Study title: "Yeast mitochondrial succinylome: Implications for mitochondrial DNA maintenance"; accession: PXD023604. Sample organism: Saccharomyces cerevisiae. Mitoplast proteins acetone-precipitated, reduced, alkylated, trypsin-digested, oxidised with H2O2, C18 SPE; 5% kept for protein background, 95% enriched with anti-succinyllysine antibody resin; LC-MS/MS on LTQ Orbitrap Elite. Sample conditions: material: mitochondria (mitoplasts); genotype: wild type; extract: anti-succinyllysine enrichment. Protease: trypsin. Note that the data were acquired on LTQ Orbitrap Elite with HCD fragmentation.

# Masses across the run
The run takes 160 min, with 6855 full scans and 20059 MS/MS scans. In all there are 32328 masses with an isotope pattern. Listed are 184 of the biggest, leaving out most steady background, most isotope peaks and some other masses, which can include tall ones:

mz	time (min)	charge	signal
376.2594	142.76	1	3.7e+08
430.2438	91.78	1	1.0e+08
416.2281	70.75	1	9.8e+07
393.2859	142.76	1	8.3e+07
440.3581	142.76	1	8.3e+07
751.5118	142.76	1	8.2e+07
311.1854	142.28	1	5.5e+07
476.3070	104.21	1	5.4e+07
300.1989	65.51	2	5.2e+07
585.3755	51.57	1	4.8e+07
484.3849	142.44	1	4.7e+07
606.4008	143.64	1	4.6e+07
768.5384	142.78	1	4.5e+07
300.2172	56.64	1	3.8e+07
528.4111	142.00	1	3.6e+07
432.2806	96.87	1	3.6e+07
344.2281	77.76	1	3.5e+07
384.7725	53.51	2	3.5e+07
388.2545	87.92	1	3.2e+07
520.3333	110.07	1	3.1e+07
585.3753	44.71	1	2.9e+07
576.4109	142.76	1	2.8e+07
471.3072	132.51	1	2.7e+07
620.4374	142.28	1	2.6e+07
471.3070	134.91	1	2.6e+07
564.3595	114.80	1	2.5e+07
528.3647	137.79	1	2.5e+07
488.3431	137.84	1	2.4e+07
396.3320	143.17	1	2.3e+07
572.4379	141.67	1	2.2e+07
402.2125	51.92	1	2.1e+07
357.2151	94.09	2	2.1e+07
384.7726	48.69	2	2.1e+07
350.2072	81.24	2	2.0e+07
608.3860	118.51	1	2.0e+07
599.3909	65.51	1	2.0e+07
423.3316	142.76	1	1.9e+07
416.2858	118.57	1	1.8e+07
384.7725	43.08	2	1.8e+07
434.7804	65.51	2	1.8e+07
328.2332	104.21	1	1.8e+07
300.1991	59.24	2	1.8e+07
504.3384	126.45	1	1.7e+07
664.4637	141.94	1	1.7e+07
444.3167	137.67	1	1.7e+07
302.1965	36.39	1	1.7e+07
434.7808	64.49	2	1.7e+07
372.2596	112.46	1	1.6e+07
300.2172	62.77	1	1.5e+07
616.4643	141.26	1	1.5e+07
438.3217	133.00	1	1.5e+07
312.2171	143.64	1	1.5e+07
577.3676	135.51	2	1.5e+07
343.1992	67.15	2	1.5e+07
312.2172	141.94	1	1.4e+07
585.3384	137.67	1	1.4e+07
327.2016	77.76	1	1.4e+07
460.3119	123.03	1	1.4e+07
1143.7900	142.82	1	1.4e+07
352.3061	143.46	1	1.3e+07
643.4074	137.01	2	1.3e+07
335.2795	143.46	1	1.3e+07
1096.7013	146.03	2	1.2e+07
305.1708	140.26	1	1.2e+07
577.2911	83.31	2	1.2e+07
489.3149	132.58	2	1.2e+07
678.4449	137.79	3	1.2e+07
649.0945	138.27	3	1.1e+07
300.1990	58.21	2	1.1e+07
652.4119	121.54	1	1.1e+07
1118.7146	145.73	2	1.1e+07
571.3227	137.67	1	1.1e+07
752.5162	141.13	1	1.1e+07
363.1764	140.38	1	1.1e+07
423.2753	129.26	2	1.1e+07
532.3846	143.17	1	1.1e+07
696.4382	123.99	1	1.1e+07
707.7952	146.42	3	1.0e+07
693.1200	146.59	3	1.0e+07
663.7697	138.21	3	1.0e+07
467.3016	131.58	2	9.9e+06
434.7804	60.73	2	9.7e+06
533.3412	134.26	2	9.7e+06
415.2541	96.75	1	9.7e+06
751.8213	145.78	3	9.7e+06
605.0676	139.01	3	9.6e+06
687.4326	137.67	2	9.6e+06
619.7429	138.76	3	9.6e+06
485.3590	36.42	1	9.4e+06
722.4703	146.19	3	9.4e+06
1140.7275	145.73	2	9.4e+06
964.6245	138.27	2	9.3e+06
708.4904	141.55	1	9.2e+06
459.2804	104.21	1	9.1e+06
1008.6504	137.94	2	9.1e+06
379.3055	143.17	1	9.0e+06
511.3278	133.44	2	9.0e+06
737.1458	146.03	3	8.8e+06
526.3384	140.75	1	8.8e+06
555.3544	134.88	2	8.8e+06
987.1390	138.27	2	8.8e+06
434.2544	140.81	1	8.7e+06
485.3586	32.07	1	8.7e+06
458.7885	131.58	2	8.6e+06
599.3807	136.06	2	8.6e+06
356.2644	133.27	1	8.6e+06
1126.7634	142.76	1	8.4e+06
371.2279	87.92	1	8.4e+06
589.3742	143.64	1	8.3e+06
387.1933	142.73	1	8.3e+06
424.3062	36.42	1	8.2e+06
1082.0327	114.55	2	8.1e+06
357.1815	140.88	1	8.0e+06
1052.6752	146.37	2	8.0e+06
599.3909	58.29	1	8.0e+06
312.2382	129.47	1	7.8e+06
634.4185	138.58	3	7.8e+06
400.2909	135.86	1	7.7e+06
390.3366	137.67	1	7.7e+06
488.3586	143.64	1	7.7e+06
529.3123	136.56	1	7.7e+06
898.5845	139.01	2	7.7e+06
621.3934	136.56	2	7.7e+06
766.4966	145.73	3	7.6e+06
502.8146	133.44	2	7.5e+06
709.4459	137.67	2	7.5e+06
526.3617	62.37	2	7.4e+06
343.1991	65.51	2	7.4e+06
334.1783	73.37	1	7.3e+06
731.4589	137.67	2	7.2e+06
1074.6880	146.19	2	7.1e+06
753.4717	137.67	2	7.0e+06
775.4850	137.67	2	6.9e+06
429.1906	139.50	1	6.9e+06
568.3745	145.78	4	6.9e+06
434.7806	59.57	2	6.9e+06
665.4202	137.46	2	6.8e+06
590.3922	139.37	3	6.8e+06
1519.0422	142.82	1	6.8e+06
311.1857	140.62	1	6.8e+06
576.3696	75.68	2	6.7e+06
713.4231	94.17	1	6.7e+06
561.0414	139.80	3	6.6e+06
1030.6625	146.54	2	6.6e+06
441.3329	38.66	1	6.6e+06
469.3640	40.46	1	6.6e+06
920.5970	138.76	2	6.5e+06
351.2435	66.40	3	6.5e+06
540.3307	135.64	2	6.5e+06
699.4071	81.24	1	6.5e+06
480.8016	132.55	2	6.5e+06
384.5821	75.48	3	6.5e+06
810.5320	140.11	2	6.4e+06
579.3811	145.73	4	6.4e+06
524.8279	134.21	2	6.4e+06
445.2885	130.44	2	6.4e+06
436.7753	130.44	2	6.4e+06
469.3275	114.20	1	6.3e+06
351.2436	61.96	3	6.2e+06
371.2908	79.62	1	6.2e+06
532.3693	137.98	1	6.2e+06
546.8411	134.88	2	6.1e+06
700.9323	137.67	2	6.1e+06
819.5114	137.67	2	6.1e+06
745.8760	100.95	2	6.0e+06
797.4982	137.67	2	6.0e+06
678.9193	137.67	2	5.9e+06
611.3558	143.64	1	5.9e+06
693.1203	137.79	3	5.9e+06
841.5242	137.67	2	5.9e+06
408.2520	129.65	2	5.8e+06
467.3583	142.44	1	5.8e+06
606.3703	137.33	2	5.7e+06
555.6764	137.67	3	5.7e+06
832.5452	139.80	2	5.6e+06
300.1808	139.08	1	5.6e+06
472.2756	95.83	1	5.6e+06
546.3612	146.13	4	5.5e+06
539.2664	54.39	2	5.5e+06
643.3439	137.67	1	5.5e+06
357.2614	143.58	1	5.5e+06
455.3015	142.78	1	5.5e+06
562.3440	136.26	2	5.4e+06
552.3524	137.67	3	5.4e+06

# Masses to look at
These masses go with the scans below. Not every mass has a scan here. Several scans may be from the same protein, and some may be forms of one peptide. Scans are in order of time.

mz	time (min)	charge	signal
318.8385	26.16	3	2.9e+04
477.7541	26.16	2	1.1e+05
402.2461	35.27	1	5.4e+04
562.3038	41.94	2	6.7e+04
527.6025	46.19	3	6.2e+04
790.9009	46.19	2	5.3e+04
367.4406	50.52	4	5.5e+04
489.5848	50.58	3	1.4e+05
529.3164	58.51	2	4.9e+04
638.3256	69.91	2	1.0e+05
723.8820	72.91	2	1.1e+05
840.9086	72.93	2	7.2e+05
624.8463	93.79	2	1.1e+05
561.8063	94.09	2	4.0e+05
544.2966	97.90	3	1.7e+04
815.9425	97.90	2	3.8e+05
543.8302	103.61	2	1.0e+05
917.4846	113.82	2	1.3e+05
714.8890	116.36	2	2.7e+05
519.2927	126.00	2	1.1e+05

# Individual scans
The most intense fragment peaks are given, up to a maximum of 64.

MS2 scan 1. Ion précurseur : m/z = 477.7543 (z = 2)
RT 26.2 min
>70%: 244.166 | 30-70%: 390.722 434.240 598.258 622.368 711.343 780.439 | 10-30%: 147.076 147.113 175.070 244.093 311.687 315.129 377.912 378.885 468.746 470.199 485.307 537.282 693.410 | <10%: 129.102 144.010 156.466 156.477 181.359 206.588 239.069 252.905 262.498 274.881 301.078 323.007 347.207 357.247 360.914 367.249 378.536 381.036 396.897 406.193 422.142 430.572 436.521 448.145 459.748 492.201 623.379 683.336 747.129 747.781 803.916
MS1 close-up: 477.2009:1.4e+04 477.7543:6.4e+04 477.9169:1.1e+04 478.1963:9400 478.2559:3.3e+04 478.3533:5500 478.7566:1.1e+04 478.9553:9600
Peptide candidates:
1. SSSAHQIPK (confident)
Protein: Enoyl-[acyl-carrier-protein] reductase, mitochondrial (ETR1, P38071)
Assignments:
m/z 147.113: y(1)+
m/z 244.166: y(2)+
m/z 357.247: y(3)+
m/z 485.307: y(4)+
m/z 622.368: y(5)+
m/z 311.687: y(5)++
m/z 693.410: y(6)+
m/z 347.207: y(6)++
m/z 780.439: y(7)+
m/z 390.722: y(7)++
m/z 434.240: y(8)++
m/z 175.070: b(2)+
m/z 470.199: b(5)+
m/z 598.258: b(6)+
m/z 711.343: b(7)+
m/z 129.102: y(1)-H2O+
m/z 244.093: b(3)-H2O+
m/z 315.129: b(4)-H2O+
m/z 147.076: a(2)+
m/z 468.746: parent-H2O++

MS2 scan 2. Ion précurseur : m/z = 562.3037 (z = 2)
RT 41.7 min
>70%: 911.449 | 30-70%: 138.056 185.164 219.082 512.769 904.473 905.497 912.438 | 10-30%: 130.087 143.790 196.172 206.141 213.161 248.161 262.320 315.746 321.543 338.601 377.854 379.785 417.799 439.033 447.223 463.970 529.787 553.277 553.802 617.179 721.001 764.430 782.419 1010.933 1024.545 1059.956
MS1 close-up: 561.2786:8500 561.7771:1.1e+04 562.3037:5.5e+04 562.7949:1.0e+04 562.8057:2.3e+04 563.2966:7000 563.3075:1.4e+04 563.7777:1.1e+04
Peptide candidates:
1. VLEDKYGATK (tentative)
Protein: Enoyl-[acyl-carrier-protein] reductase, mitochondrial (ETR1, P38071), if the peptide is right
Assignments:
m/z 248.161: y(2)+
m/z 782.419: y(7)+
m/z 911.449: y(8)+
m/z 1024.545: y(9)+
m/z 512.769: y(9)++
m/z 213.161: b(2)+
m/z 130.087: y(1)-NH3+
m/z 447.223: y(8)-H2O++
m/z 185.164: a(2)+

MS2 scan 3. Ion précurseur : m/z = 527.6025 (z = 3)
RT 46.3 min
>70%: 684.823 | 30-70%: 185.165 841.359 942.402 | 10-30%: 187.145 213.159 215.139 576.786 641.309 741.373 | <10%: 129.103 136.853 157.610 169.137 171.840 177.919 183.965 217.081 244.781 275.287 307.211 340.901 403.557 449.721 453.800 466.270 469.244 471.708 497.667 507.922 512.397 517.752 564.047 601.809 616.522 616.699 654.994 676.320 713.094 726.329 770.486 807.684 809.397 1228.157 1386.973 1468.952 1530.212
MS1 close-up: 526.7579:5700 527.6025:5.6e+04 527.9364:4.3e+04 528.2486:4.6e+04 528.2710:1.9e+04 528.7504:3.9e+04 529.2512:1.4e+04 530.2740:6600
Peptide candidates:
1. VISESQNNDKTFAK (fairly confident)
Protein: Enoyl-[acyl-carrier-protein] reductase, mitochondrial (ETR1, P38071)
Assignments:
m/z 466.270: y(4)+
m/z 469.244: y(8)++
m/z 576.786: y(10)++
m/z 641.309: y(11)++
m/z 684.823: y(12)++
m/z 741.373: y(13)++
m/z 213.159: b(2)+
m/z 129.103: y(1)-H2O+
m/z 676.320: y(12)-NH3++
m/z 185.165: a(2)+

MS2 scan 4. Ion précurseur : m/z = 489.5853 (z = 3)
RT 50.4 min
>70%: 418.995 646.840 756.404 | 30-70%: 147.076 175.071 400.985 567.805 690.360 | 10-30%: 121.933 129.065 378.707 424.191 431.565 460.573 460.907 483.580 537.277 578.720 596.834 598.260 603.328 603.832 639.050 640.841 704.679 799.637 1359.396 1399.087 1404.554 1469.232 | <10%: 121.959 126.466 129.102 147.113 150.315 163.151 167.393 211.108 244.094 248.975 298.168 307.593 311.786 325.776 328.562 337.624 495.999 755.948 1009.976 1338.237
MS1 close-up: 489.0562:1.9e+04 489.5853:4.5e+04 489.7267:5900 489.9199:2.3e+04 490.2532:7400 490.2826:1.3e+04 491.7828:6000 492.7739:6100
Compared with scan 1, the neutral mass is about 512.24 Da heavier. Recurring here: scan 1's b(2)+, b(6)+ and y(1)+. Moved by the same mass, divided by the ion's charge: that scan's y(2)+ to 756.404 (y(5)+ here), y(5)++ to 567.805 (y(8)++ here), y(6)++ to 603.328 (y(9)++ here), y(7)++ to 646.840 (y(10)++ here), y(8)++ to 690.360 (y(11)++ here).
Peptide candidates:
1. SSSAHQIPK(+100.02)HFK (tentative)
2. SSSAHQIPKHFK(+100.02) (doubtful)
Protein: Enoyl-[acyl-carrier-protein] reductase, mitochondrial (ETR1, P38071)
Assignments for the leading candidate:
m/z 147.113: y(1)+
m/z 756.404: y(5)+
m/z 378.707: y(5)++
m/z 567.805: y(8)++
m/z 603.328: y(9)++
m/z 646.840: y(10)++
m/z 431.565: y(10)+++
m/z 690.360: y(11)++
m/z 460.573: y(11)+++
m/z 175.071: b(2)+
m/z 598.260: b(6)+
m/z 129.102: y(1)-H2O+
m/z 244.094: b(3)-H2O+
m/z 147.076: a(2)+
m/z 483.580: parent-H2O+++
m/z 424.191: internal SAHQ
m/z 460.907: y(11)+++ isotope
m/z 603.832: y(9)++ isotope

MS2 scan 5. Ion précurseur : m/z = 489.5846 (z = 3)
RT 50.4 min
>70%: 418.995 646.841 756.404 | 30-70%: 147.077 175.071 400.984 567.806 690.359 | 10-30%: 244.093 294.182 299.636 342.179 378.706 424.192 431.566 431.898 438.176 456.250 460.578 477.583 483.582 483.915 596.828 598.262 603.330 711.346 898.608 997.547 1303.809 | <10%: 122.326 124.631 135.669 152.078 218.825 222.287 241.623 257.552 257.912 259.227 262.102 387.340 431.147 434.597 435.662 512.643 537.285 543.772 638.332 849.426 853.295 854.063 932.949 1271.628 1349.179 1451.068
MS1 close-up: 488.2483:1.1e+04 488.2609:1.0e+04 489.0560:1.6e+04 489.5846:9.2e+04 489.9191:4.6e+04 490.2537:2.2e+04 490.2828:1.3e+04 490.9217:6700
Compared with scan 1, this peptide measures about 512.24 Da heavier. The peaks in common include that scan's b(2)+, b(6)+ and b(7)+. Shifted by that mass, divided by the ion's charge: scan 1's y(2)+ to 756.404 (y(5)+ here), y(4)+ to 997.547 (y(7)+ here), y(5)++ to 567.806 (y(8)++ here), y(6)++ to 603.330 (y(9)++ here), y(7)++ to 646.841 (y(10)++ here).
Peptide candidates:
1. SSSAHQIPK(+100.02)HFK (tentative)
2. SSSAHQIPKHFK(+100.02) (doubtful)
Protein: Enoyl-[acyl-carrier-protein] reductase, mitochondrial (ETR1, P38071)
Assignments for the leading candidate:
m/z 294.182: y(2)+
m/z 756.404: y(5)+
m/z 378.706: y(5)++
m/z 997.547: y(7)+
m/z 567.806: y(8)++
m/z 603.330: y(9)++
m/z 646.841: y(10)++
m/z 431.566: y(10)+++
m/z 690.359: y(11)++
m/z 175.071: b(2)+
m/z 262.102: b(3)+
m/z 598.262: b(6)+
m/z 299.636: b(6)++
m/z 711.346: b(7)+
m/z 638.332: y(10)-NH3++
m/z 244.093: b(3)-H2O+
m/z 147.077: a(2)+
m/z 483.582: parent-H2O+++
m/z 424.192: internal SAHQ
m/z 431.898: y(10)+++ isotope
m/z 483.915: parent-H2O+++ isotope

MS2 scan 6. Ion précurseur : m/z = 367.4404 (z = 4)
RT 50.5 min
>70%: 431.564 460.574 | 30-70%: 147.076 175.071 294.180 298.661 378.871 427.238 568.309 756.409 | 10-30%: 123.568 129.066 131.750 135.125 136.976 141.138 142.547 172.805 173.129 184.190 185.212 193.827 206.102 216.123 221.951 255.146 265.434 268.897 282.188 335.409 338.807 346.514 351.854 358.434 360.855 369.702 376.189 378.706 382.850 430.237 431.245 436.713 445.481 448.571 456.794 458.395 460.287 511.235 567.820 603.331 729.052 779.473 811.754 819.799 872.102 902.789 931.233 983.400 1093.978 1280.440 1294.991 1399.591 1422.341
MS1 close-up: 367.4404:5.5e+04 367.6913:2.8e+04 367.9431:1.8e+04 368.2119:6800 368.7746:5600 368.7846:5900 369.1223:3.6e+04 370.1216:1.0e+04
Against scan 1, this peptide measures about 512.24 Da heavier. Shared peaks include scan 1's b(2)+. Moved by the same mass, divided by the ion's charge: that scan's y(2)+ to 756.409 (y(5)+ here), y(6)++ to 603.331 (y(9)++ here).
Peptide candidates:
1. SSSAHQIPK(+100.02)HFK (fairly confident)
Protein: Enoyl-[acyl-carrier-protein] reductase, mitochondrial (ETR1, P38071)
Assignments:
m/z 294.180: y(2)+
m/z 431.245: y(3)+
m/z 216.123: y(3)++
m/z 756.409: y(5)+
m/z 378.706: y(5)++
m/z 378.871: y(8)+++
m/z 603.331: y(9)++
m/z 431.564: y(10)+++
m/z 460.574: y(11)+++
m/z 175.071: b(2)+
m/z 147.076: a(2)+

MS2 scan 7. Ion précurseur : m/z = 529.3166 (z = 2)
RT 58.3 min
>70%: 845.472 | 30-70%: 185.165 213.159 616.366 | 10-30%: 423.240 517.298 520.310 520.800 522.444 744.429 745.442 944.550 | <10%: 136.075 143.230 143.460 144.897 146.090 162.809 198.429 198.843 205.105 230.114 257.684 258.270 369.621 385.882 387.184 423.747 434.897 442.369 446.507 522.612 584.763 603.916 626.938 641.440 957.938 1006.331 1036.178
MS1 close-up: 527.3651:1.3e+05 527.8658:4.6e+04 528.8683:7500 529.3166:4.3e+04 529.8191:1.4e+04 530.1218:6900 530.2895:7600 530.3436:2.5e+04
Peptide candidates:
1. IVTQVAKAK(+100.02) (leaning)
2. IVTQVAK(+100.02)AK (doubtful)
Protein: Enoyl-[acyl-carrier-protein] reductase, mitochondrial (ETR1, P38071)
Assignments for the leading candidate:
m/z 517.298: y(4)+
m/z 616.366: y(5)+
m/z 744.429: y(6)+
m/z 845.472: y(7)+
m/z 423.240: y(7)++
m/z 944.550: y(8)+
m/z 213.159: b(2)+
m/z 185.165: a(2)+
m/z 520.310: parent-H2O++
m/z 520.800: parent-NH3++
m/z 230.114: internal TQ

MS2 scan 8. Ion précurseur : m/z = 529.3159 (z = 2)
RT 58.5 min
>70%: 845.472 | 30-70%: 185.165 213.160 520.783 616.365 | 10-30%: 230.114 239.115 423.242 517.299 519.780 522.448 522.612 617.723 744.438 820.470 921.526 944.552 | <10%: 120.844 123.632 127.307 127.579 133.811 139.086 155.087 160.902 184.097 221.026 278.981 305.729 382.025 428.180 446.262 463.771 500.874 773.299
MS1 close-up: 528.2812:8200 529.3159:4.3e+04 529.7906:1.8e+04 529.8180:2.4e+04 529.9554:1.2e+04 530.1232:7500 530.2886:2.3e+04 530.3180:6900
Peptide candidates:
1. IVTQVAK(+100.02)AK (tentative)
2. IVTQVAKAK(+100.02) (tentative)
Protein: Enoyl-[acyl-carrier-protein] reductase, mitochondrial (ETR1, P38071)
Assignments for the leading candidate:
m/z 446.262: y(3)+
m/z 517.299: y(4)+
m/z 616.365: y(5)+
m/z 744.438: y(6)+
m/z 845.472: y(7)+
m/z 423.242: y(7)++
m/z 944.552: y(8)+
m/z 213.160: b(2)+
m/z 463.771: y(8)-H2O++
m/z 185.165: a(2)+
m/z 230.114: internal TQ

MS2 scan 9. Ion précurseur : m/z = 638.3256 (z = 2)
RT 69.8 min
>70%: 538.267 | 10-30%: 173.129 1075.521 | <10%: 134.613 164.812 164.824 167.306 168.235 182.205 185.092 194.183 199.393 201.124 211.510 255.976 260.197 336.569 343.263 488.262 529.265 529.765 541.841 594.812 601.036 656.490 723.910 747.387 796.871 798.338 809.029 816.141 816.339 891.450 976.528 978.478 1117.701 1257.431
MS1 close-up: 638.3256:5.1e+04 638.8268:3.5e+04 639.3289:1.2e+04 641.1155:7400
Peptide candidates:
1. SLPSGSSK(+100.02)GDLK (fairly confident)
Protein: Enoyl-[acyl-carrier-protein] reductase, mitochondrial (ETR1, P38071)
Assignments:
m/z 260.197: y(2)+
m/z 747.387: y(6)+
m/z 891.450: y(8)+
m/z 978.478: y(9)+
m/z 1075.521: y(10)+
m/z 538.267: y(10)++
m/z 594.812: y(11)++
m/z 201.124: b(2)+
m/z 529.265: b(6)+
m/z 173.129: a(2)+
m/z 185.092: internal PS

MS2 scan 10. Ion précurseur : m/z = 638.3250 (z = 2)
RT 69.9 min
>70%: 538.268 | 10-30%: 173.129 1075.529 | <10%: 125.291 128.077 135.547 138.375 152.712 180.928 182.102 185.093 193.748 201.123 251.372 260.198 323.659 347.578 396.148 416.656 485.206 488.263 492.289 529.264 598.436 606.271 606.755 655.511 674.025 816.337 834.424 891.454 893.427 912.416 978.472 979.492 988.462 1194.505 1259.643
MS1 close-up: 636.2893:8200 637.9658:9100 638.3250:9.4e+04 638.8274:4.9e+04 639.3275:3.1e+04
The same precursor as scan 9 and at about the same time. The peaks in common include scan 9's b(2)+, b(6)+, y(2)+, y(8)+, y(9)+, y(10)+ and y(10)++.
Peptide candidates:
1. SLPSGSSK(+100.02)GDLK (fairly confident)
Protein: Enoyl-[acyl-carrier-protein] reductase, mitochondrial (ETR1, P38071)
Assignments:
m/z 260.198: y(2)+
m/z 834.424: y(7)+
m/z 891.454: y(8)+
m/z 978.472: y(9)+
m/z 1075.529: y(10)+
m/z 538.268: y(10)++
m/z 201.123: b(2)+
m/z 529.264: b(6)+
m/z 173.129: a(2)+
m/z 185.093: internal PS

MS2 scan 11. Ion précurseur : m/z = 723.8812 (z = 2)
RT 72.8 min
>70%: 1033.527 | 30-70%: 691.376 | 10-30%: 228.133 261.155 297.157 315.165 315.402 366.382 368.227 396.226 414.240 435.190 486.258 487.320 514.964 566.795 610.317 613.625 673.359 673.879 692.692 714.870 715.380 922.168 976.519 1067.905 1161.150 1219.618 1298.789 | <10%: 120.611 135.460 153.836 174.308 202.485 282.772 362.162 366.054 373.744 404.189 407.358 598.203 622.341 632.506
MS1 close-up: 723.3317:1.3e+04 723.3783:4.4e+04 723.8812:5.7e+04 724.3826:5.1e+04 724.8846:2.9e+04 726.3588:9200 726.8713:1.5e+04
Peptide candidates:
1. LNSVGGK(+100.02)SSASIAR (tentative)
Protein: Enoyl-[acyl-carrier-protein] reductase, mitochondrial (ETR1, P38071), if the peptide is right
Assignments:
m/z 691.376: y(7)+
m/z 976.519: y(9)+
m/z 1033.527: y(10)+
m/z 566.795: y(11)++
m/z 1219.618: y(12)+
m/z 610.317: y(12)++
m/z 228.133: b(2)+
m/z 315.165: b(3)+
m/z 414.240: b(4)+
m/z 673.359: y(7)-H2O+
m/z 297.157: b(3)-H2O+
m/z 396.226: b(4)-H2O+
m/z 714.870: parent-H2O++
m/z 715.380: parent-NH3++

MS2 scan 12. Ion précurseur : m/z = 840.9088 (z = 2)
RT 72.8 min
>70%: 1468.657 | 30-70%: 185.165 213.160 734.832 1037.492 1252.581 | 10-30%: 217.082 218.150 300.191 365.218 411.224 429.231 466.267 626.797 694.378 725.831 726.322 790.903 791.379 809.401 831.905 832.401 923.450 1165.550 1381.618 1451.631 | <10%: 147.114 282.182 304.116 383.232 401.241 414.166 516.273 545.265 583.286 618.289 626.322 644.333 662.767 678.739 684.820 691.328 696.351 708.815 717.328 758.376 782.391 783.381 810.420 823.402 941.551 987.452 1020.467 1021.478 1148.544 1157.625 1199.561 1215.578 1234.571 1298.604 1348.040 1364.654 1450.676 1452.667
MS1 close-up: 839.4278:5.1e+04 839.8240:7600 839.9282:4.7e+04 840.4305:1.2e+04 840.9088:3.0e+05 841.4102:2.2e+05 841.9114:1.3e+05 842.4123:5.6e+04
Relative to scan 3, this peptide measures about 100.02 Da heavier. The peaks in common include scan 3's b(2)+ and y(4)+. Shifted by that mass, divided by the ion's charge: scan 3's y(10)++ to 626.797, y(11)++ to 691.328, y(12)++ to 734.832, y(13)++ to 791.379.
Peptide candidates:
1. VISESQNNDK(+100.02)TFAK (confident)
Protein: Enoyl-[acyl-carrier-protein] reductase, mitochondrial (ETR1, P38071)
Assignments:
m/z 147.114: y(1)+
m/z 218.150: y(2)+
m/z 365.218: y(3)+
m/z 466.267: y(4)+
m/z 694.378: y(5)+
m/z 809.401: y(6)+
m/z 923.450: y(7)+
m/z 1037.492: y(8)+
m/z 1165.550: y(9)+
m/z 583.286: y(9)++
m/z 1252.581: y(10)+
m/z 626.797: y(10)++
m/z 1381.618: y(11)+
m/z 691.328: y(11)++
m/z 1468.657: y(12)+
m/z 734.832: y(12)++
m/z 791.379: y(13)++
m/z 213.160: b(2)+
m/z 300.191: b(3)+
m/z 429.231: b(4)+
m/z 516.273: b(5)+
m/z 644.333: b(6)+
m/z 758.376: b(7)+
m/z 987.452: b(9)+
m/z 1020.467: y(8)-NH3+
m/z 1148.544: y(9)-NH3+
m/z 1234.571: y(10)-H2O+
m/z 618.289: y(10)-NH3++
m/z 1451.631: y(12)-NH3+
m/z 725.831: y(12)-H2O++
m/z 726.322: y(12)-NH3++
m/z 282.182: b(3)-H2O+
m/z 411.224: b(4)-H2O+
m/z 626.322: b(6)-H2O+
m/z 1298.604: b(11)-H2O+
m/z 185.165: a(2)+
m/z 401.241: a(4)+
m/z 831.905: parent-H2O++
m/z 832.401: parent-NH3++
m/z 217.082: internal SE
m/z 304.116: internal SES

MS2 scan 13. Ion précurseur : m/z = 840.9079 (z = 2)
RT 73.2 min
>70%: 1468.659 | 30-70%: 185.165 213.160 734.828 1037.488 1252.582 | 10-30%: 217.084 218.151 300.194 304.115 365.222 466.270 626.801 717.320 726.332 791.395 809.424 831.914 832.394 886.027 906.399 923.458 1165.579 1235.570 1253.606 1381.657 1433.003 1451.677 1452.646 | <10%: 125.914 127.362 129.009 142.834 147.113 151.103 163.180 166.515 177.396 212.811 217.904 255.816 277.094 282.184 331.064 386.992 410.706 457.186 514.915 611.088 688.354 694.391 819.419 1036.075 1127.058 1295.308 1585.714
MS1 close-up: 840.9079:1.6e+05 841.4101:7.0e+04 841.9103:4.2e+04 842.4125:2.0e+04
Same precursor as scan 12 and at about the same time. Shared peaks include scan 12's y(4)+, y(5)+, y(7)+, y(8)+, y(10)+, y(10)++, y(12)+ and y(12)++.
Peptide candidates:
1. VISESQNNDK(+100.02)TFAK (confident)
Protein: Enoyl-[acyl-carrier-protein] reductase, mitochondrial (ETR1, P38071)
Assignments:
m/z 147.113: y(1)+
m/z 218.151: y(2)+
m/z 365.222: y(3)+
m/z 466.270: y(4)+
m/z 694.391: y(5)+
m/z 923.458: y(7)+
m/z 1037.488: y(8)+
m/z 1252.582: y(10)+
m/z 626.801: y(10)++
m/z 1468.659: y(12)+
m/z 734.828: y(12)++
m/z 213.160: b(2)+
m/z 300.194: b(3)+
m/z 791.395: y(6)-H2O+
m/z 1235.570: y(10)-NH3+
m/z 726.332: y(12)-NH3++
m/z 282.184: b(3)-H2O+
m/z 185.165: a(2)+
m/z 831.914: parent-H2O++
m/z 832.394: parent-NH3++
m/z 217.084: internal SE
m/z 304.115: internal SES

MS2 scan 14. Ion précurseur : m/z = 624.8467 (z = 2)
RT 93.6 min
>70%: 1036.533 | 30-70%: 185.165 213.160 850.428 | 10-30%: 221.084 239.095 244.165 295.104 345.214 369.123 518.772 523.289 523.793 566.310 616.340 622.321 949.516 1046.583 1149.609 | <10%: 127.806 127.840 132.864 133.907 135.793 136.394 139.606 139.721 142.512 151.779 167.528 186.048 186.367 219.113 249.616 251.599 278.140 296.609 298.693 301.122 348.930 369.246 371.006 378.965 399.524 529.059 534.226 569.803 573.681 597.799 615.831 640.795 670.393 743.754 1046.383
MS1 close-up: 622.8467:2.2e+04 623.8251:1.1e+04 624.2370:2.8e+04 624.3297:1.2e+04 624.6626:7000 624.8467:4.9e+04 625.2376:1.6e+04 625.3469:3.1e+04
Peptide candidates:
1. VLSVK(+100.02)NYTPK (confident)
Protein: Enoyl-[acyl-carrier-protein] reductase, mitochondrial (ETR1, P38071)
Assignments:
m/z 244.165: y(2)+
m/z 345.214: y(3)+
m/z 622.321: y(5)+
m/z 850.428: y(6)+
m/z 949.516: y(7)+
m/z 1036.533: y(8)+
m/z 518.772: y(8)++
m/z 1149.609: y(9)+
m/z 213.160: b(2)+
m/z 566.310: y(9)-H2O++
m/z 185.165: a(2)+
m/z 615.831: parent-H2O++
m/z 616.340: parent-NH3++

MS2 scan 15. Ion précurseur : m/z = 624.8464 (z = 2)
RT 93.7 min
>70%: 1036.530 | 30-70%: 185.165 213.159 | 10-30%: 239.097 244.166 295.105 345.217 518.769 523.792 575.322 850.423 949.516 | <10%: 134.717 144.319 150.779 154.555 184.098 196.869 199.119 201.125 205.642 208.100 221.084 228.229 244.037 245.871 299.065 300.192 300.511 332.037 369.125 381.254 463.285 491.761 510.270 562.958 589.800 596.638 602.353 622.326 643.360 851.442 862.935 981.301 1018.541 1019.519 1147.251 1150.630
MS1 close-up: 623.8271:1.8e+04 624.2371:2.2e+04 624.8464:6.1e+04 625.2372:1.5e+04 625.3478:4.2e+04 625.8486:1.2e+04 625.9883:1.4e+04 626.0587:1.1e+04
The same precursor as scan 14 and at about the same time. The peaks in common include scan 14's b(2)+, y(2)+, y(3)+, y(5)+, y(6)+, y(7)+, y(8)+ and y(8)++.
Peptide candidates:
1. VLSVK(+100.02)NYTPK (confident)
Protein: Enoyl-[acyl-carrier-protein] reductase, mitochondrial (ETR1, P38071)
Assignments:
m/z 244.166: y(2)+
m/z 345.217: y(3)+
m/z 622.326: y(5)+
m/z 850.423: y(6)+
m/z 949.516: y(7)+
m/z 1036.530: y(8)+
m/z 518.769: y(8)++
m/z 575.322: y(9)++
m/z 213.159: b(2)+
m/z 300.192: b(3)+
m/z 1019.519: y(8)-NH3+
m/z 381.254: b(4)-H2O+
m/z 185.165: a(2)+
m/z 201.125: internal LS

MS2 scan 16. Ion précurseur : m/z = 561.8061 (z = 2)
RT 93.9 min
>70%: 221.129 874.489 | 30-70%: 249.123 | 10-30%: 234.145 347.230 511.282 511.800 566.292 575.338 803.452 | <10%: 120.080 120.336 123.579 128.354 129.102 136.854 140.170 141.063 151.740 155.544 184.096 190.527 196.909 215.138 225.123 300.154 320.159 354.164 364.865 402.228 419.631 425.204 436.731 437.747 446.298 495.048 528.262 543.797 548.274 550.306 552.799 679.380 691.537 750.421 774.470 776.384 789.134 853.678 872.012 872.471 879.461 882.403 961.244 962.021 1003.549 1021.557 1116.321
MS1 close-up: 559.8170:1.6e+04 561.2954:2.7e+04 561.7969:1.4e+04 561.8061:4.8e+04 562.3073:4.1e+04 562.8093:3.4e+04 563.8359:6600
Peptide candidates:
1. TFAK(+100.02)EVLSK (confident)
Protein: Enoyl-[acyl-carrier-protein] reductase, mitochondrial (ETR1, P38071)
Assignments:
m/z 234.145: y(2)+
m/z 347.230: y(3)+
m/z 446.298: y(4)+
m/z 575.338: y(5)+
m/z 803.452: y(6)+
m/z 402.228: y(6)++
m/z 874.489: y(7)+
m/z 437.747: y(7)++
m/z 1021.557: y(8)+
m/z 511.282: y(8)++
m/z 249.123: b(2)+
m/z 320.159: b(3)+
m/z 548.274: b(4)+
m/z 776.384: b(6)+
m/z 129.102: y(1)-H2O+
m/z 215.138: y(4)-NH3++
m/z 1003.549: y(8)-H2O+
m/z 221.129: a(2)+
m/z 552.799: parent-H2O++
m/z 300.154: internal AK(+100.02)
m/z 120.080: F immonium

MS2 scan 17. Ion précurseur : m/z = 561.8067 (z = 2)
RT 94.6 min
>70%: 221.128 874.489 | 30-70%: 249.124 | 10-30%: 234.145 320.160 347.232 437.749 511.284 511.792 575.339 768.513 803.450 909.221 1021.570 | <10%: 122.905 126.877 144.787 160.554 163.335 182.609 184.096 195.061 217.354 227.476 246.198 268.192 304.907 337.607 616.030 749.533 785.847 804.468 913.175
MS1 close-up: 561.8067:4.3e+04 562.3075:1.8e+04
Same precursor as scan 16. Recurring here: that scan's y(2)+, y(3)+, y(5)+, y(6)+, y(7)+, y(7)++, y(8)+ and y(8)++.
Peptide candidates:
1. TFAK(+100.02)EVLSK (confident)
Protein: Enoyl-[acyl-carrier-protein] reductase, mitochondrial (ETR1, P38071)
Assignments:
m/z 234.145: y(2)+
m/z 347.232: y(3)+
m/z 575.339: y(5)+
m/z 803.450: y(6)+
m/z 874.489: y(7)+
m/z 437.749: y(7)++
m/z 1021.570: y(8)+
m/z 511.284: y(8)++
m/z 249.124: b(2)+
m/z 320.160: b(3)+
m/z 221.128: a(2)+

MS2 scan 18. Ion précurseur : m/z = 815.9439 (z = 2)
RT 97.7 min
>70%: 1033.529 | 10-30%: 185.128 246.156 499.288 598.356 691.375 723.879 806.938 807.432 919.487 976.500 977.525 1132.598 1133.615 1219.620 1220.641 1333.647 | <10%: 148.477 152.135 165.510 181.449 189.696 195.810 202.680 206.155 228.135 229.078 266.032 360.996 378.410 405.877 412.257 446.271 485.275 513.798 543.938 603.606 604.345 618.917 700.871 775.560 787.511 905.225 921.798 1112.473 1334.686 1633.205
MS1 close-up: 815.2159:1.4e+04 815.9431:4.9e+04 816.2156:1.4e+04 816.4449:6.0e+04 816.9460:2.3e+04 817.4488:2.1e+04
Peptide candidates:
1. LALNSVGGK(+100.02)SSASIAR (confident)
Protein: Enoyl-[acyl-carrier-protein] reductase, mitochondrial (ETR1, P38071)
Assignments:
m/z 246.156: y(2)+
m/z 446.271: y(4)+
m/z 604.345: y(6)+
m/z 691.375: y(7)+
m/z 919.487: y(8)+
m/z 976.500: y(9)+
m/z 1033.529: y(10)+
m/z 1132.598: y(11)+
m/z 1219.620: y(12)+
m/z 723.879: y(14)++
m/z 185.128: b(2)+
m/z 412.257: b(4)+
m/z 499.288: b(5)+
m/z 598.356: b(6)+
m/z 806.938: parent-H2O++
m/z 807.432: parent-NH3++
m/z 228.135: internal LN

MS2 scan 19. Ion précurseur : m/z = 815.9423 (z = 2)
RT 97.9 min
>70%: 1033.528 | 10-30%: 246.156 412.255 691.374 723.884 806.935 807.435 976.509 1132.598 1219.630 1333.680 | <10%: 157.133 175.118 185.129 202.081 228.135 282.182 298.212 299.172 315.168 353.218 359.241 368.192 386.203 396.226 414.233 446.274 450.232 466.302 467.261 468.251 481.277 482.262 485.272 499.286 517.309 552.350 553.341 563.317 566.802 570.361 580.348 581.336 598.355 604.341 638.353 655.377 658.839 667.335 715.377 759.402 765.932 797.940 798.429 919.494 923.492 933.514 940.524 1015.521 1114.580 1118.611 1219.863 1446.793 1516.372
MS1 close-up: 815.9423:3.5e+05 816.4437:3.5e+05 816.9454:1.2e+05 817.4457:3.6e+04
Same precursor as scan 18 and at about the same time. The peaks in common include that scan's y(6)+, y(7)+, y(8)+, y(9)+, y(10)+, y(11)+, y(12)+ and y(14)++.
Peptide candidates:
1. LALNSVGGK(+100.02)SSASIAR (confident)
Protein: Enoyl-[acyl-carrier-protein] reductase, mitochondrial (ETR1, P38071)
Assignments:
m/z 175.118: y(1)+
m/z 246.156: y(2)+
m/z 359.241: y(3)+
m/z 446.274: y(4)+
m/z 517.309: y(5)+
m/z 604.341: y(6)+
m/z 691.374: y(7)+
m/z 919.494: y(8)+
m/z 976.509: y(9)+
m/z 1033.528: y(10)+
m/z 1132.598: y(11)+
m/z 566.802: y(11)++
m/z 1219.630: y(12)+
m/z 1333.680: y(13)+
m/z 667.335: y(13)++
m/z 723.884: y(14)++
m/z 759.402: y(15)++
m/z 185.129: b(2)+
m/z 298.212: b(3)+
m/z 412.255: b(4)+
m/z 499.286: b(5)+
m/z 598.355: b(6)+
m/z 655.377: b(7)+
m/z 940.524: b(9)+
m/z 1114.580: b(11)+
m/z 1015.521: y(10)-H2O+
m/z 715.377: y(14)-NH3++
m/z 481.277: b(5)-H2O+
m/z 482.262: b(5)-NH3+
m/z 580.348: b(6)-H2O+
m/z 581.336: b(6)-NH3+
m/z 638.353: b(7)-NH3+
m/z 923.492: b(9)-NH3+
m/z 157.133: a(2)+
m/z 570.361: a(6)+
m/z 806.935: parent-H2O++
m/z 807.435: parent-NH3++
m/z 202.081: internal NS
m/z 228.135: internal LN
m/z 299.172: internal ALN
m/z 315.168: internal LNS
m/z 386.203: internal ALNS
m/z 414.233: internal LNSV

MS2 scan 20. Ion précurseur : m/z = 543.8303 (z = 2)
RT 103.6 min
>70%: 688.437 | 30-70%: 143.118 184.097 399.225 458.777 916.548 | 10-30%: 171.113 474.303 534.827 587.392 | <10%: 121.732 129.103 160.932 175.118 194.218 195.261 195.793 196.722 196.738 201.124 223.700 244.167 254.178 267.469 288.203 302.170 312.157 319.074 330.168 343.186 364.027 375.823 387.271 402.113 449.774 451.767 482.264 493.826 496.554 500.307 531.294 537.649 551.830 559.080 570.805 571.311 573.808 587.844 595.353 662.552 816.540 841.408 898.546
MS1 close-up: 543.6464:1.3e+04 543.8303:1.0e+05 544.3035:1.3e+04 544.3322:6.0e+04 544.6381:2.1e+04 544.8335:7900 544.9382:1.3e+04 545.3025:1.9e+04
Peptide candidates:
1. GIK(+100.02)TLSVIR (confident)
Protein: Enoyl-[acyl-carrier-protein] reductase, mitochondrial (ETR1, P38071)
Assignments:
m/z 175.118: y(1)+
m/z 288.203: y(2)+
m/z 387.271: y(3)+
m/z 474.303: y(4)+
m/z 587.392: y(5)+
m/z 688.437: y(6)+
m/z 916.548: y(7)+
m/z 458.777: y(7)++
m/z 171.113: b(2)+
m/z 399.225: b(3)+
m/z 449.774: y(7)-H2O++
m/z 482.264: b(4)-H2O+
m/z 143.118: a(2)+
m/z 534.827: parent-H2O++
m/z 201.124: internal LS
m/z 302.170: internal TLS
m/z 312.157: internal K(+100.02)T-H2O
m/z 330.168: internal K(+100.02)T

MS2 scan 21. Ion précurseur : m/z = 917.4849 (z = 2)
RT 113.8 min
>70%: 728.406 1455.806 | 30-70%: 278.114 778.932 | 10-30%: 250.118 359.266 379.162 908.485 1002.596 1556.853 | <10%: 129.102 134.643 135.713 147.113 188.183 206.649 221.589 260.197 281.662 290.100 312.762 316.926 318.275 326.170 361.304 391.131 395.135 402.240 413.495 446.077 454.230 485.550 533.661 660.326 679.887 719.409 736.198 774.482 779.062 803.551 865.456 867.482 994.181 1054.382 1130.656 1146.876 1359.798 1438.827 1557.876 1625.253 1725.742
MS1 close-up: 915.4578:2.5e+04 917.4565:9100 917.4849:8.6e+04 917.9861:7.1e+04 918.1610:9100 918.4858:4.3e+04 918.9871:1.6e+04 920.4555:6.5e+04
Peptide candidates:
1. NYTPK(+100.02)QDLSQSIVLK (confident)
Protein: Enoyl-[acyl-carrier-protein] reductase, mitochondrial (ETR1, P38071)
Assignments:
m/z 147.113: y(1)+
m/z 260.197: y(2)+
m/z 359.266: y(3)+
m/z 679.887: y(11)++
m/z 1455.806: y(12)+
m/z 728.406: y(12)++
m/z 1556.853: y(13)+
m/z 778.932: y(13)++
m/z 278.114: b(2)+
m/z 379.162: b(3)+
m/z 129.102: y(1)-H2O+
m/z 719.409: y(12)-H2O++
m/z 250.118: a(2)+
m/z 908.485: parent-H2O++
m/z 326.170: internal PK(+100.02)
m/z 454.230: internal PK(+100.02)Q

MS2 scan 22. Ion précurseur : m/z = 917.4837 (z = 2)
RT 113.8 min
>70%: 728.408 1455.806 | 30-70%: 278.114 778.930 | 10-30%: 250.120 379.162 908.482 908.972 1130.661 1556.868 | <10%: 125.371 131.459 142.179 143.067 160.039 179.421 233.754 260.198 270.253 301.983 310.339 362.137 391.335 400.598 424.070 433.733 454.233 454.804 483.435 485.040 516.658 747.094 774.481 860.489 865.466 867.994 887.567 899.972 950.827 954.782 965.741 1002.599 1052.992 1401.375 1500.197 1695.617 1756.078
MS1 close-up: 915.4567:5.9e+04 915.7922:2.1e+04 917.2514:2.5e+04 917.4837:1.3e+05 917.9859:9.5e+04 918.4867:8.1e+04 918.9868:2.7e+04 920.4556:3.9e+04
The same precursor as scan 21 and at about the same time. Shared peaks include that scan's b(2)+, b(3)+, y(2)+, y(12)+, y(12)++, y(13)+ and y(13)++.
Peptide candidates:
1. NYTPK(+100.02)QDLSQSIVLK (confident)
Protein: Enoyl-[acyl-carrier-protein] reductase, mitochondrial (ETR1, P38071)
Assignments:
m/z 260.198: y(2)+
m/z 774.481: y(7)+
m/z 887.567: y(8)+
m/z 1002.599: y(9)+
m/z 1130.661: y(10)+
m/z 1455.806: y(12)+
m/z 728.408: y(12)++
m/z 1556.868: y(13)+
m/z 778.930: y(13)++
m/z 278.114: b(2)+
m/z 379.162: b(3)+
m/z 362.137: b(3)-NH3+
m/z 250.120: a(2)+
m/z 908.482: parent-H2O++
m/z 908.972: parent-NH3++
m/z 454.233: internal PK(+100.02)Q

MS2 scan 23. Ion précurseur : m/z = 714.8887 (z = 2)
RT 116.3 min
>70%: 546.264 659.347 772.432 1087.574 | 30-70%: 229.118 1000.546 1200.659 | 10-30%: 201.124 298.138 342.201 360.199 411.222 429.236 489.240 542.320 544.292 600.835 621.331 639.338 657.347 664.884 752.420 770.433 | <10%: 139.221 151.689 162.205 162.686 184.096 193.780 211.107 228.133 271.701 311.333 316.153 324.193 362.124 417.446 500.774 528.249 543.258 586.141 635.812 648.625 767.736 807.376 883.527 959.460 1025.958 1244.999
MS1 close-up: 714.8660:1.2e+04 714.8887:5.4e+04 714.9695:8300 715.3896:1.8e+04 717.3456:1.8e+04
Peptide candidates:
1. EVLSK(+100.02)ILGENAR (confident)
Protein: Enoyl-[acyl-carrier-protein] reductase, mitochondrial (ETR1, P38071)
Assignments:
m/z 360.199: y(3)+
m/z 489.240: y(4)+
m/z 546.264: y(5)+
m/z 659.347: y(6)+
m/z 772.432: y(7)+
m/z 1000.546: y(8)+
m/z 500.774: y(8)++
m/z 1087.574: y(9)+
m/z 544.292: y(9)++
m/z 1200.659: y(10)+
m/z 600.835: y(10)++
m/z 229.118: b(2)+
m/z 342.201: b(3)+
m/z 429.236: b(4)+
m/z 657.347: b(5)+
m/z 770.433: b(6)+
m/z 528.249: y(5)-H2O+
m/z 211.107: b(2)-H2O+
m/z 324.193: b(3)-H2O+
m/z 411.222: b(4)-H2O+
m/z 639.338: b(5)-H2O+
m/z 752.420: b(6)-H2O+
m/z 201.124: a(2)+
m/z 298.138: internal SK(+100.02)-H2O
m/z 316.153: internal SK(+100.02)
m/z 542.320: internal LSK(+100.02)I

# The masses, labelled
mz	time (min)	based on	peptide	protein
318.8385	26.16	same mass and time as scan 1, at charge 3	SSSAHQIPK	ETR1
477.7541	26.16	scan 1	SSSAHQIPK	ETR1
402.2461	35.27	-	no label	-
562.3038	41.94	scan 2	VLEDKYGATK (uncertain)	ETR1, if the peptide is right
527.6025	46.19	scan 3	VISESQNNDKTFAK	ETR1
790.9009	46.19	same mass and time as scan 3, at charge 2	VISESQNNDKTFAK	ETR1
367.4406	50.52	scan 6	SSSAHQIPK(+100.02)HFK	ETR1
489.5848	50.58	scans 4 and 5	SSSAHQIPK(+100.02)HFK (site uncertain)	ETR1
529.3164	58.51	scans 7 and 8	IVTQVAKAK(+100.02) (site uncertain)	ETR1
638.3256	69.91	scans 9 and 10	SLPSGSSK(+100.02)GDLK	ETR1
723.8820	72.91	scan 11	LNSVGGK(+100.02)SSASIAR (only a guess)	ETR1, if the peptide is right
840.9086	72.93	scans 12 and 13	VISESQNNDK(+100.02)TFAK	ETR1
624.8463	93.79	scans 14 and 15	VLSVK(+100.02)NYTPK	ETR1
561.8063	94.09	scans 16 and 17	TFAK(+100.02)EVLSK	ETR1
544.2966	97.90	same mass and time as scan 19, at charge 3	LALNSVGGK(+100.02)SSASIAR	ETR1
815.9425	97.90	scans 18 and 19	LALNSVGGK(+100.02)SSASIAR	ETR1
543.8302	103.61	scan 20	GIK(+100.02)TLSVIR	ETR1
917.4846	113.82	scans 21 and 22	NYTPK(+100.02)QDLSQSIVLK	ETR1
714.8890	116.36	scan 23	EVLSK(+100.02)ILGENAR	ETR1
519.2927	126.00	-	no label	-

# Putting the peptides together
- Scans 1, 3, 4, 5, 6, 7, 8, 9, 10, 12, 13, 14, 15, 16, 17, 18, 19, 20, 21, 22 and 23: 11 peptides of Enoyl-[acyl-carrier-protein] reductase, mitochondrial (ETR1, P38071). These scans cover residues 10-21, 36-55, 102-113, 191-208, 229-254 and 257-272 of its 380 residues. Scans 2 and 11 may belong here too.